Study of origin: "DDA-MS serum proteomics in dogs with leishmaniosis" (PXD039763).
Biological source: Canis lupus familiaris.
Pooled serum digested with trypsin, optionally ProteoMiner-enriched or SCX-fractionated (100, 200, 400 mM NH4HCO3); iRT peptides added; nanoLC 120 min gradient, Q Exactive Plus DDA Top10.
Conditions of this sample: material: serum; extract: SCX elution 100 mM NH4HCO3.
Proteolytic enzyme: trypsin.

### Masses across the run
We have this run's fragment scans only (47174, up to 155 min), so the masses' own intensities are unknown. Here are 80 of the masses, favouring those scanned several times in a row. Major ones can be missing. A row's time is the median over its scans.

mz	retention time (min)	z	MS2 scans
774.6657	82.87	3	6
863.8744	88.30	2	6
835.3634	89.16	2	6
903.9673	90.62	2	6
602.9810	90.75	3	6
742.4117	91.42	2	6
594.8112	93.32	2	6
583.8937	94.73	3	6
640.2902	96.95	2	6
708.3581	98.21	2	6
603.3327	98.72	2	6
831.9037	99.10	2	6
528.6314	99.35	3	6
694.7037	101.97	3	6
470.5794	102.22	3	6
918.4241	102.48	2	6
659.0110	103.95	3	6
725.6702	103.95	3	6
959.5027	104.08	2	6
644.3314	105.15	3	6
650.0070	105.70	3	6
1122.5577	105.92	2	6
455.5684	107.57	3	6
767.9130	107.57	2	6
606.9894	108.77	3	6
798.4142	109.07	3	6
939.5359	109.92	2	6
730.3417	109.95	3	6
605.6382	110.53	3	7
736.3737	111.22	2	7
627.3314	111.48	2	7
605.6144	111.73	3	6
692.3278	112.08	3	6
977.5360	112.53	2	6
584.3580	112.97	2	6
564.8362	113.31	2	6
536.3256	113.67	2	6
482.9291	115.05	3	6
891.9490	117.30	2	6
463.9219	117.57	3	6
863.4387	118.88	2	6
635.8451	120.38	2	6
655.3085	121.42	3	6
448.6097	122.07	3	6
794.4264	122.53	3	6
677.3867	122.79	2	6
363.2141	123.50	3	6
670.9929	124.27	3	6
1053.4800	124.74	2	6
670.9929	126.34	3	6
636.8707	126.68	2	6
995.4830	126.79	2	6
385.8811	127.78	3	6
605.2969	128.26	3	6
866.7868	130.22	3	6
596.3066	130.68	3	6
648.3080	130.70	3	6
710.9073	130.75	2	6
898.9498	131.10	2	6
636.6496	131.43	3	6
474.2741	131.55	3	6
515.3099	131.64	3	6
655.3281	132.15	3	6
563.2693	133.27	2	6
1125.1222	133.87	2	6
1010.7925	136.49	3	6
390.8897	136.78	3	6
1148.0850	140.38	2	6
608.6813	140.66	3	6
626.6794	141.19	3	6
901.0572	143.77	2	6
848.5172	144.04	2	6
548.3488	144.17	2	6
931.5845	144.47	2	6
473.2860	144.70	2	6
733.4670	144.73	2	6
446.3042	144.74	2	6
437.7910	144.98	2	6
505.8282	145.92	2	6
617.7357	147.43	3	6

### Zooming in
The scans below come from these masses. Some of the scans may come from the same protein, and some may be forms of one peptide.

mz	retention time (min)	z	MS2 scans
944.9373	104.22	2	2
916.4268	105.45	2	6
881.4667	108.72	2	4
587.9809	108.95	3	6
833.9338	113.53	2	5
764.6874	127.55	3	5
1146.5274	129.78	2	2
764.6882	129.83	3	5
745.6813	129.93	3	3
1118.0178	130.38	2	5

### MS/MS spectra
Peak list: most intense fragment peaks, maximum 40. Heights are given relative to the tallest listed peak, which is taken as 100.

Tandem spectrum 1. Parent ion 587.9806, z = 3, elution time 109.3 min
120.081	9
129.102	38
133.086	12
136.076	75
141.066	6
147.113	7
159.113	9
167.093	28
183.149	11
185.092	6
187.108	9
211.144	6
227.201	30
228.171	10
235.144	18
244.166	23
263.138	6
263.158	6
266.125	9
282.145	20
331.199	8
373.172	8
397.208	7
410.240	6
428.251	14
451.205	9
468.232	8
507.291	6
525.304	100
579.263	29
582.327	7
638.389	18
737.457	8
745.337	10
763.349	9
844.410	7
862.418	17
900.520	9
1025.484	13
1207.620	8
Sequence: (cam)-GQAHQPSVYVLPPSPK
Conf.: speculative, 35%
Next best: GQAH(cam)QPSVYVLPPSPK, speculative, 35%; none of these, speculative, 30%
Same sequence; the site is what is uncertain.
Interpreted peaks, taking the likeliest candidate:
* 525.304 = y_5
* 136.076 = immonium Y
* 129.102 = y_1-H2O
* 579.263 = b_5
* 244.166 = y_2
* 282.145 = internal PPS
* 638.389 = y_6
* 235.144 = internal VY-CO
* 862.418 = b_8
* 428.251 = y_4
* 1025.484 = b_9
* 183.149 = internal LP-CO
* 745.337 = b_7-H2O
* 451.205 = b_4
* 159.113 = internal SV-CO
* 763.349 = b_7
* 187.108 = internal SV
* 900.520 = y_8
* 266.125 = internal HQ
* 737.457 = y_7
* 331.199 = y_3
* 373.172 = b_7-H2O(2+)
* 147.113 = y_1
* 844.410 = b_8-H2O
* 263.138 = internal VY
* 263.158 = y_5(2+)
* 507.291 = y_5-H2O
* 211.144 = internal LP
* 185.092 = internal PS
* 410.240 = y_4-H2O

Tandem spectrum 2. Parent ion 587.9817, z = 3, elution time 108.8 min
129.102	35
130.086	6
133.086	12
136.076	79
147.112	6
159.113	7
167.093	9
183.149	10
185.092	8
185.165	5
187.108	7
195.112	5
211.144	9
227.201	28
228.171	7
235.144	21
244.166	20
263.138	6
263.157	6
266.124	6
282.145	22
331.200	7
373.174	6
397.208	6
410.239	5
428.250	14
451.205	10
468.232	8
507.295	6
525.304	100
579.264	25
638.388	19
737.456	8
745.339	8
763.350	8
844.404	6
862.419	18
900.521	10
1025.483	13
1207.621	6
Sequence: (cam)-GQAHQPSVYVLPPSPK
Conf.: tentative, 40%
Next best: GQAH(cam)QPSVYVLPPSPK, speculative, 30%; none of these, speculative, 30%
Same sequence; the site is what is uncertain.
Interpreted peaks, taking the likeliest candidate:
* 525.304 = y_5
* 136.076 = immonium Y
* 129.102 = y_1-H2O
* 579.264 = b_5
* 282.145 = internal PPS
* 235.144 = internal VY-CO
* 244.166 = y_2
* 638.388 = y_6
* 862.419 = b_8
* 428.250 = y_4
* 1025.483 = b_9
* 183.149 = internal LP-CO
* 451.205 = b_4
* 900.521 = y_8
* 211.144 = internal LP
* 745.339 = b_7-H2O
* 737.456 = y_7
* 185.092 = internal PS
* 763.350 = b_7
* 159.113 = internal SV-CO
* 331.200 = y_3
* 187.108 = internal SV
* 266.124 = internal HQ
* 507.295 = y_5-H2O
* 263.138 = internal VY
* 844.404 = b_8-H2O
* 263.157 = y_5(2+)
* 147.112 = y_1
* 373.174 = b_7-H2O(2+)
* 130.086 = y_1-NH3
* 195.112 = internal PP
* 410.239 = y_4-H2O

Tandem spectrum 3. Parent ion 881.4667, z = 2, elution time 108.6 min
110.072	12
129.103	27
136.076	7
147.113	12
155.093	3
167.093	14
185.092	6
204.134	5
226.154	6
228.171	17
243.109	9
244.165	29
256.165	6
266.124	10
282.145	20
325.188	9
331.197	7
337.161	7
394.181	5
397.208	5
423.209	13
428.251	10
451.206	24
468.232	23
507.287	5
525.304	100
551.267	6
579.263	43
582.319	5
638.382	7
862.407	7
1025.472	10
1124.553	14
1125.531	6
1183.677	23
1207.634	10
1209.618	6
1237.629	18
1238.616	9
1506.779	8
Sequence: (cam)-GQAHQPSVYVLPPSPK
Conf.: tentative, 60%
Next best: GQAH(cam)QPSVYVLPPSPK, speculative, 5%; none of these, speculative, 35%
Same sequence; the site is what is uncertain.
Interpreted peaks, taking the likeliest candidate:
* 525.304 = y_5
* 579.263 = b_5
* 244.165 = y_2
* 129.103 = y_1-H2O
* 451.206 = b_4
* 1183.677 = y_11
* 282.145 = internal PPS
* 1237.629 = b_11
* 1124.553 = b_10
* 423.209 = a_4
* 110.072 = immonium H
* 147.113 = y_1
* 266.124 = internal HQ
* 428.251 = y_4
* 1025.472 = b_9
* 243.109 = b_2
* 638.382 = y_6
* 337.161 = internal QAH
* 862.407 = b_8
* 331.197 = y_3
* 136.076 = immonium Y
* 551.267 = a_5
* 226.154 = y_2-H2O
* 185.092 = internal PS
* 507.287 = y_5-H2O

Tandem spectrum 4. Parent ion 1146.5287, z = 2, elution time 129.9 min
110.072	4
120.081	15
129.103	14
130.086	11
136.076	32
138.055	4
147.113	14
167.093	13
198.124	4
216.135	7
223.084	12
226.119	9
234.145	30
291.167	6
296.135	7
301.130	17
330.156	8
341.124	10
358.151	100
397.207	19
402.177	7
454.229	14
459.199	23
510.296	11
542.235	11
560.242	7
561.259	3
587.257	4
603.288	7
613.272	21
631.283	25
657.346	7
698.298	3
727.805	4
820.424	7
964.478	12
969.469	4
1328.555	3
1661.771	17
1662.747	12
Sequence: YH(cam)TTAPQLDEDGSYFLYSK
Conf.: tentative, 40%
Next best: (cam)-YHTTAPQLDEDGSYFLYSK, speculative, 35%; none of these, speculative, 25%
Same sequence; the site is what is uncertain.
Interpreted peaks, taking the likeliest candidate:
* 358.151 = b_2
* 136.076 = immonium Y
* 234.145 = y_2
* 631.283 = b_5
* 459.199 = b_3
* 613.272 = b_5-H2O
* 397.207 = y_3
* 1661.771 = y_14
* 120.081 = immonium F
* 147.113 = y_1
* 454.229 = internal PQLD
* 129.103 = y_1-H2O
* 964.478 = y_8
* 510.296 = y_4
* 542.235 = b_4-H2O
* 130.086 = y_1-NH3
* 226.119 = internal PQ
* 330.156 = a_2
* 296.135 = internal H(cam)T
* 560.242 = b_4
* 603.288 = a_5
* 820.424 = y_6
* 216.135 = y_2-H2O
* 110.072 = immonium H
* 198.124 = internal PQ-CO
* 698.298 = internal PQLDED

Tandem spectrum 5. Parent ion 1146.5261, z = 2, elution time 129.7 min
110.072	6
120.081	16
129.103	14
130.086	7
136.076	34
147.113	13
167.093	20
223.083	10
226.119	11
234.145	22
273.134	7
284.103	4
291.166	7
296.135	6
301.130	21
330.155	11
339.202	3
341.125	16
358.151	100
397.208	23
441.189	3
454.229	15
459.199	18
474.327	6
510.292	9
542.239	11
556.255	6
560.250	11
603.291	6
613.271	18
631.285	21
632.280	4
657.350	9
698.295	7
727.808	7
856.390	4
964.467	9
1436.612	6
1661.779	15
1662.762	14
Sequence: (cam)-YHTTAPQLDEDGSYFLYSK
Conf.: tentative, 40%
Next best: YH(cam)TTAPQLDEDGSYFLYSK, speculative, 35%; none of these, speculative, 25%
Same sequence; the site is what is uncertain.
Interpreted peaks, taking the likeliest candidate:
* 358.151 = b_2
* 136.076 = immonium Y
* 397.208 = y_3
* 234.145 = y_2
* 631.285 = b_5
* 613.271 = b_5-H2O
* 459.199 = b_3
* 120.081 = immonium F
* 1661.779 = y_14
* 454.229 = internal PQLD
* 129.103 = y_1-H2O
* 147.113 = y_1
* 542.239 = b_4-H2O
* 560.250 = b_4
* 226.119 = internal PQ
* 330.155 = a_2
* 510.292 = y_4
* 964.467 = y_8
* 130.086 = y_1-NH3
* 727.808 = b_13-H2O(2+)
* 698.295 = internal PQLDED
* 110.072 = immonium H
* 603.291 = a_5
* 856.390 = b_7
* 441.189 = b_3-H2O
* 339.202 = internal PQL

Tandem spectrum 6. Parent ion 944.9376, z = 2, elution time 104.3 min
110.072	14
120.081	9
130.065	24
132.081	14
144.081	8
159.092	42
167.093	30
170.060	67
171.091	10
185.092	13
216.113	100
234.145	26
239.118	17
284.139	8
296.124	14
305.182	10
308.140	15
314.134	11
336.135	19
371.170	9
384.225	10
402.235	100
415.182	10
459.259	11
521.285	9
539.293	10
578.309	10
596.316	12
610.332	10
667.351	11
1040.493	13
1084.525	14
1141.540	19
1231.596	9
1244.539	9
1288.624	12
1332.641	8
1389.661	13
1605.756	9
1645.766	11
Sequence: WPSETFTC(cam)NVAH(cam)PASK
Conf.: fair, 70%
Next best: none of these, speculative, 30%
Interpreted peaks:
* 402.235 = y_4
* 159.092 = immonium W
* 234.145 = y_2
* 1141.540 = y_10
* 110.072 = immonium H
* 296.124 = internal PSE-H2O
* 185.092 = internal PS
* 1040.493 = y_9
* 1389.661 = y_12
* 596.316 = y_5
* 1288.624 = y_11
* 314.134 = internal PSE
* 667.351 = y_6
* 384.225 = y_4-H2O
* 415.182 = internal PSET
* 305.182 = y_3
* 578.309 = y_5-H2O
* 120.081 = immonium F
* 371.170 = b_3
* 284.139 = b_2

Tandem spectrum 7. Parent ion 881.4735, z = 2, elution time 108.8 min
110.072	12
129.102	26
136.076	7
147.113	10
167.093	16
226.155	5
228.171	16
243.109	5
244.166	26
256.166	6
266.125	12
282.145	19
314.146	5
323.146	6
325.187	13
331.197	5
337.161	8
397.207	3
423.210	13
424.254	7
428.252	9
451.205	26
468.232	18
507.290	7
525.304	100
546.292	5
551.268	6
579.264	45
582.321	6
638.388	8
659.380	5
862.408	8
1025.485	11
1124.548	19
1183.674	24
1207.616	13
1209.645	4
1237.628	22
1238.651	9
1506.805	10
Sequence: (cam)-GQAHQPSVYVLPPSPK
Conf.: fair, 70%
Next best: none of these, speculative, 30%
Interpreted peaks:
* 525.304 = y_5
* 579.264 = b_5
* 244.166 = y_2
* 129.102 = y_1-H2O
* 451.205 = b_4
* 1183.674 = y_11
* 1237.628 = b_11
* 1124.548 = b_10
* 282.145 = internal PPS
* 423.210 = a_4
* 110.072 = immonium H
* 266.125 = internal HQ
* 1025.485 = b_9
* 147.113 = y_1
* 428.252 = y_4
* 638.388 = y_6
* 337.161 = internal QAH
* 136.076 = immonium Y
* 507.290 = y_5-H2O
* 551.268 = a_5
* 226.155 = y_2-H2O
* 331.197 = y_3
* 546.292 = internal PSVYV
* 314.146 = b_3
* 243.109 = b_2
* 659.380 = internal PSVYVL
* 1209.645 = a_11

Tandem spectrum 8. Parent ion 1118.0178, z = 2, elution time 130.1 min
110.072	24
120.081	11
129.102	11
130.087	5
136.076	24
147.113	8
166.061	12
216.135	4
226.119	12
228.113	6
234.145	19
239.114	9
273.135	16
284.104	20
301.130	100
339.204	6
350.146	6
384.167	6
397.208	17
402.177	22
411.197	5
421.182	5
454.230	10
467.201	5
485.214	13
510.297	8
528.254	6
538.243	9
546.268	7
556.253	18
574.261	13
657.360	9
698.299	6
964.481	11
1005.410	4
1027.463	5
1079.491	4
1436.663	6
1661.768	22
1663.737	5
Sequence: YHTTAPQLDEDGSYFLYSK
Conf.: firm, 99%
Interpreted peaks:
* 301.130 = b_2
* 110.072 = immonium H
* 136.076 = immonium Y
* 402.177 = b_3
* 1661.768 = y_14
* 234.145 = y_2
* 556.253 = b_5-H2O
* 397.208 = y_3
* 273.135 = a_2
* 485.214 = b_4-H2O
* 574.261 = b_5
* 226.119 = internal PQ
* 964.481 = y_8
* 120.081 = immonium F
* 129.102 = y_1-H2O
* 454.230 = internal PQLD
* 239.114 = internal HT
* 657.360 = y_5
* 510.297 = y_4
* 147.113 = y_1
* 546.268 = a_5
* 698.299 = internal PQLDED
* 384.167 = b_3-H2O
* 1436.663 = y_12
* 339.204 = internal PQL
* 130.087 = y_1-NH3
* 411.197 = internal HTTA
* 216.135 = y_2-H2O

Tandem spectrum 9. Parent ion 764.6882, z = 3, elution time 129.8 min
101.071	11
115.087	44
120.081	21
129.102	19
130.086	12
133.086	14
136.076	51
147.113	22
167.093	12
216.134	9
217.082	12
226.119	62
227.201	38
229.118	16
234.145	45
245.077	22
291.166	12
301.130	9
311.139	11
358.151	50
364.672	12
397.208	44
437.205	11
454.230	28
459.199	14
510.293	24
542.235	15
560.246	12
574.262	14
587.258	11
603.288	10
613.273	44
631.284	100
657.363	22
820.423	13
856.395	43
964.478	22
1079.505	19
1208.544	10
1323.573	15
Compared with scan 8, the neutral mass is about 57.02 Da heavier. The peaks in common include that scan's y_1, y_2, y_3, y_4, y_5 and y_8. Moved by the same mass: that scan's b_2 to 358.151, b_3 to 459.199, b_5 to 631.284.
Sequence: (cam)-YHTTAPQLDEDGSYFLYSK
Conf.: fair, 65%
Next best: YH(cam)TTAPQLDEDGSYFLYSK, speculative, 5%; none of these, speculative, 30%
Same sequence; the site is what is uncertain.
Interpreted peaks, taking the likeliest candidate:
* 631.284 = b_5
* 226.119 = internal PQ
* 136.076 = immonium Y
* 358.151 = b_2
* 234.145 = y_2
* 397.208 = y_3
* 613.273 = b_5-H2O
* 856.395 = b_7
* 454.230 = y_7(2+)
* 510.293 = y_4
* 657.363 = y_5
* 964.478 = y_8
* 245.077 = internal DE
* 147.113 = y_1
* 120.081 = immonium F
* 1079.505 = y_9
* 129.102 = y_1-H2O
* 229.118 = internal LD
* 542.235 = b_4-H2O
* 1323.573 = y_11
* 459.199 = b_3
* 820.423 = y_6
* 560.246 = b_4
* 130.086 = y_1-NH3
* 364.672 = b_6(2+)
* 217.082 = internal DE-CO
* 101.071 = immonium Q
* 311.139 = internal YF
* 603.288 = a_5
* 1208.544 = y_10
* 216.134 = y_2-H2O

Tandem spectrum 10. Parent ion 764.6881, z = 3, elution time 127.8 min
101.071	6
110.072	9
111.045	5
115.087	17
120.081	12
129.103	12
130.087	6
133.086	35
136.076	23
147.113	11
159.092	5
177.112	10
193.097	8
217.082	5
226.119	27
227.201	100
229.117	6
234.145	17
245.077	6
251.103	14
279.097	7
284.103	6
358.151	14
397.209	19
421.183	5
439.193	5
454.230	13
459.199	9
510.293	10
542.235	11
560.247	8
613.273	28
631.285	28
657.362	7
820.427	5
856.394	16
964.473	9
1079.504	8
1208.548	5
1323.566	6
Sequence: (cam)-YHTTAPQLDEDGSYFLYSK
Conf.: tentative, 50%
Next best: YH(cam)TTAPQLDEDGSYFLYSK, speculative, 25%; none of these, speculative, 25%
Same sequence; the site is what is uncertain.
Interpreted peaks, taking the likeliest candidate:
* 631.285 = b_5
* 613.273 = b_5-H2O
* 226.119 = internal PQ
* 136.076 = immonium Y
* 397.209 = y_3
* 234.145 = y_2
* 856.394 = b_7
* 358.151 = b_2
* 251.103 = internal SY
* 454.230 = y_7(2+)
* 120.081 = immonium F
* 129.103 = y_1-H2O
* 147.113 = y_1
* 542.235 = b_4-H2O
* 510.293 = y_4
* 459.199 = b_3
* 964.473 = y_8
* 110.072 = immonium H
* 193.097 = a_1
* 560.247 = b_4
* 1079.504 = y_9
* 657.362 = y_5
* 1323.566 = y_11
* 229.117 = internal LD
* 101.071 = immonium Q
* 245.077 = internal DE
* 130.087 = y_1-NH3
* 820.427 = y_6
* 217.082 = internal DE-CO
* 1208.548 = y_10

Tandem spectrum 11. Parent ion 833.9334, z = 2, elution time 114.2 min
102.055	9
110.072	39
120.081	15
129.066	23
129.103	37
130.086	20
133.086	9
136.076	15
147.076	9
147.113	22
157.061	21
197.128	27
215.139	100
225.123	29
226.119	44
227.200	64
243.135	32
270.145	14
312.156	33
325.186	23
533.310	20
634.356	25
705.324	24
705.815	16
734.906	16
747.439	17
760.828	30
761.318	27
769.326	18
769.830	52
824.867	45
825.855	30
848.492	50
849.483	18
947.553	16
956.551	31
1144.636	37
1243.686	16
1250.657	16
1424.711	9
Sequence: ELSSSDTVTLTC(cam)LIK
Conf.: firm, 99%
Interpreted peaks:
* 215.139 = a_2
* 848.492 = y_7
* 129.103 = y_1-H2O
* 312.156 = b_3-H2O
* 243.135 = b_2
* 225.123 = b_2-H2O
* 634.356 = y_5
* 147.113 = y_1
* 533.310 = y_4
* 130.086 = y_1-NH3
* 747.439 = y_6
* 947.553 = y_8
* 1250.657 = y_11
* 1424.711 = y_13
* 102.055 = a_1

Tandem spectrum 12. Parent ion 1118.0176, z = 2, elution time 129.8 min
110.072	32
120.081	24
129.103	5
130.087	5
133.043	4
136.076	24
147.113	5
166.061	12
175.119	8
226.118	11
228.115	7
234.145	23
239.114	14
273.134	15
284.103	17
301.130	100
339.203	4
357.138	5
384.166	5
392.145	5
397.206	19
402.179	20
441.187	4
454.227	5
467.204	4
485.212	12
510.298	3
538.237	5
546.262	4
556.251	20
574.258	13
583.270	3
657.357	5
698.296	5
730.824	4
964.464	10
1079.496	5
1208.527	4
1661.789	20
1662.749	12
Same precursor as scan 8 and at about the same time. Shared peaks include that scan's b_5, y_1, y_2, y_3, y_4, y_5, y_8 and y_14.
Sequence: YHTTAPQLDEDGSYFLYSK
Conf.: firm, 99%
Interpreted peaks:
* 301.130 = b_2
* 110.072 = immonium H
* 120.081 = immonium F
* 136.076 = immonium Y
* 234.145 = y_2
* 402.179 = b_3
* 1661.789 = y_14
* 556.251 = b_5-H2O
* 397.206 = y_3
* 273.134 = a_2
* 239.114 = internal HT
* 574.258 = b_5
* 485.212 = b_4-H2O
* 226.118 = internal PQ
* 964.464 = y_8
* 384.166 = b_3-H2O
* 129.103 = y_1-H2O
* 1079.496 = y_9
* 454.227 = internal PQLD
* 657.357 = y_5
* 698.296 = internal PQLDED
* 130.087 = y_1-NH3
* 147.113 = y_1
* 546.262 = a_5
* 339.203 = internal PQL
* 1208.527 = y_10
* 510.298 = y_4
* 583.270 = internal PQLDE

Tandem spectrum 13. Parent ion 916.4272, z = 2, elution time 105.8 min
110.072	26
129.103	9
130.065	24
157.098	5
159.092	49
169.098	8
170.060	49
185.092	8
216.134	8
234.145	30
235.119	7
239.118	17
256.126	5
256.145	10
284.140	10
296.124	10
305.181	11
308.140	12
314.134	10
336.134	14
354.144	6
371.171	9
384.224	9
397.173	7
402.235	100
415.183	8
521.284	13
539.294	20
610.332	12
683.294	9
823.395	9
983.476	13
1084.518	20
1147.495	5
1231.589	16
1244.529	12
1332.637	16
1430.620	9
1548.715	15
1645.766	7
Sequence: WPSETFTC(cam)NVAHPASK
Conf.: firm, 99%
Interpreted peaks:
* 402.235 = y_4
* 159.092 = immonium W
* 234.145 = y_2
* 110.072 = immonium H
* 1084.518 = y_10
* 539.294 = y_5
* 1332.637 = y_12
* 1231.589 = y_11
* 1548.715 = y_14
* 983.476 = y_9
* 521.284 = y_5-H2O
* 610.332 = y_6
* 305.181 = y_3
* 296.124 = internal PSE-H2O
* 314.134 = internal PSE
* 256.145 = a_2
* 284.140 = b_2
* 371.171 = b_3
* 384.224 = y_4-H2O
* 1430.620 = b_12
* 129.103 = y_1-H2O
* 415.183 = internal PSET
* 216.134 = y_2-H2O
* 185.092 = internal PS
* 169.098 = internal PA
* 1645.766 = y_15
* 235.119 = internal HP
* 157.098 = internal PS-CO

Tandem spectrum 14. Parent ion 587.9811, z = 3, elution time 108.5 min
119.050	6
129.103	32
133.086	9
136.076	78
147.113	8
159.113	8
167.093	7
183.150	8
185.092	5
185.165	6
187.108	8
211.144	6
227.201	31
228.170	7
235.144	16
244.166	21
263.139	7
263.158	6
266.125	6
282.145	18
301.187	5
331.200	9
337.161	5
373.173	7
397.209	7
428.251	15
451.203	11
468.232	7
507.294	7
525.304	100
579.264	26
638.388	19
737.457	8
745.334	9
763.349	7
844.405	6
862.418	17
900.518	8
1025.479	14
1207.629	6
Sequence: GQAH(cam)QPSVYVLPPSPK
Conf.: tentative, 40%
Next best: (cam)-GQAHQPSVYVLPPSPK, speculative, 30%; none of these, speculative, 30%
Same sequence; the site is what is uncertain.
Interpreted peaks, taking the likeliest candidate:
* 525.304 = y_5
* 136.076 = immonium Y
* 129.103 = y_1-H2O
* 579.264 = b_5
* 244.166 = y_2
* 638.388 = y_6
* 282.145 = internal PPS
* 862.418 = b_8
* 235.144 = internal VY-CO
* 428.251 = y_4
* 1025.479 = b_9
* 451.203 = b_4
* 745.334 = b_7-H2O
* 331.200 = y_3
* 147.113 = y_1
* 737.457 = y_7
* 183.150 = internal LP-CO
* 159.113 = internal SV-CO
* 900.518 = y_8
* 187.108 = internal SV
* 507.294 = y_5-H2O
* 263.139 = internal VY
* 373.173 = b_7-H2O(2+)
* 763.349 = b_7
* 266.125 = internal AH(cam)
* 263.158 = y_5(2+)
* 211.144 = internal LP
* 844.405 = b_8-H2O
* 185.092 = internal PS

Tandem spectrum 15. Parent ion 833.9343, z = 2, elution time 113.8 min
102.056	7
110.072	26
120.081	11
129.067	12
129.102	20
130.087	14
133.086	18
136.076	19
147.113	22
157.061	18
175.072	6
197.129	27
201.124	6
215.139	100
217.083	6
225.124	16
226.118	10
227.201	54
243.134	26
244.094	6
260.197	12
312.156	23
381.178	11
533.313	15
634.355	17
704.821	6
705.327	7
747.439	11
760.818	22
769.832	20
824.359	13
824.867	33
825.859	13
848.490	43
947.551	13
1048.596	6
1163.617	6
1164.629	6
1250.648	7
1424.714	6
The same precursor as scan 11 and at about the same time. Recurring here: scan 11's y_1, y_4, y_5, y_6, y_7, y_8, y_11 and y_13.
Sequence: ELSSSDTVTLTC(cam)LIK
Conf.: firm, 99%
Interpreted peaks:
* 215.139 = a_2
* 848.490 = y_7
* 243.134 = b_2
* 312.156 = b_3-H2O
* 147.113 = y_1
* 129.102 = y_1-H2O
* 157.061 = internal SS-H2O
* 634.355 = y_5
* 225.124 = b_2-H2O
* 533.313 = y_4
* 130.087 = y_1-NH3
* 947.551 = y_8
* 260.197 = y_2
* 747.439 = y_6
* 102.056 = a_1
* 1250.648 = y_11
* 1164.629 = y_10+i
* 217.083 = internal DT
* 175.072 = internal SS
* 1424.714 = y_13
* 1048.596 = y_9
* 1163.617 = y_10
* 201.124 = internal LS

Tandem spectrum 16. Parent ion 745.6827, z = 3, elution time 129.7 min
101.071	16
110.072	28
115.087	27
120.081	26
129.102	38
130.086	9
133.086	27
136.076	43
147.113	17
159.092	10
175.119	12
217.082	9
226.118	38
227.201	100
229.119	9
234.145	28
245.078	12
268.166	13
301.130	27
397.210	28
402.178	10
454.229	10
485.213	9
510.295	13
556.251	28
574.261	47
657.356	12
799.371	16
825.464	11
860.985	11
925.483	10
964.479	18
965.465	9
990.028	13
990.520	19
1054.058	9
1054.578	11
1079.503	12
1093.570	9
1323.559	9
The same neutral mass as scan 8, at another charge and at about the same time. Recurring here: that scan's b_3, b_5, y_1, y_2, y_3, y_4, y_5 and y_8.
Sequence: YHTTAPQLDEDGSYFLYSK
Conf.: firm, 99%
Interpreted peaks:
* 574.261 = b_5
* 136.076 = immonium Y
* 129.102 = y_1-H2O
* 226.118 = internal PQ
* 234.145 = y_2
* 556.251 = b_5-H2O
* 110.072 = immonium H
* 397.210 = y_3
* 301.130 = b_2
* 120.081 = immonium F
* 964.479 = y_8
* 147.113 = y_1
* 799.371 = b_7
* 101.071 = immonium Q
* 510.295 = y_4
* 1079.503 = y_9
* 245.078 = internal DE
* 657.356 = y_5
* 402.178 = b_3
* 454.229 = y_7(2+)
* 229.119 = internal LD
* 1323.559 = y_11
* 130.086 = y_1-NH3
* 485.213 = b_4-H2O
* 217.082 = internal DE-CO

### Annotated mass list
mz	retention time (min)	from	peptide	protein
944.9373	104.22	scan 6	WPSETFTC(cam)NVAH(cam)PASK (uncertain)	Ig-like domain-containing protein (A0A8C0Q6U1), if the peptide is right
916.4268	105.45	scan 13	WPSETFTC(cam)NVAHPASK	Ig-like domain-containing protein (A0A8C0Q6U1)
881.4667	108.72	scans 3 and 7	(cam)-GQAHQPSVYVLPPSPK (uncertain)	a variant or close relative of Ig-like domain-containing protein (A0A8C0Q6U1), if the peptide is right
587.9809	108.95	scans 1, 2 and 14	GQAH(cam)QPSVYVLPPSPK (only a guess)	a variant or close relative of Ig-like domain-containing protein (A0A8C0Q6U1), if the peptide is right
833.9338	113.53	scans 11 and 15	ELSSSDTVTLTC(cam)LIK	a variant or close relative of Ig-like domain-containing protein (A0A8C0Q6U1)
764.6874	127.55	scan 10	(cam)-YHTTAPQLDEDGSYFLYSK (only a guess)	a variant or close relative of Ig-like domain-containing protein (A0A8C0Q6U1), if the peptide is right
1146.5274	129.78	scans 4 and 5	(cam)-YHTTAPQLDEDGSYFLYSK (only a guess)	a variant or close relative of Ig-like domain-containing protein (A0A8C0Q6U1), if the peptide is right
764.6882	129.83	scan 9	(cam)-YHTTAPQLDEDGSYFLYSK (uncertain)	a variant or close relative of Ig-like domain-containing protein (A0A8C0Q6U1), if the peptide is right
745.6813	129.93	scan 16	YHTTAPQLDEDGSYFLYSK	a variant or close relative of Ig-like domain-containing protein (A0A8C0Q6U1)
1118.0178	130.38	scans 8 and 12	YHTTAPQLDEDGSYFLYSK	a variant or close relative of Ig-like domain-containing protein (A0A8C0Q6U1)

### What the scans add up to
- Scans 8, 11, 12, 13, 15 and 16: 3 peptides of Ig-like domain-containing protein (A0A8C0Q6U1) or of its close relatives. Scans 1, 2, 3, 4, 5, 6, 7, 9, 10 and 14 may belong here too.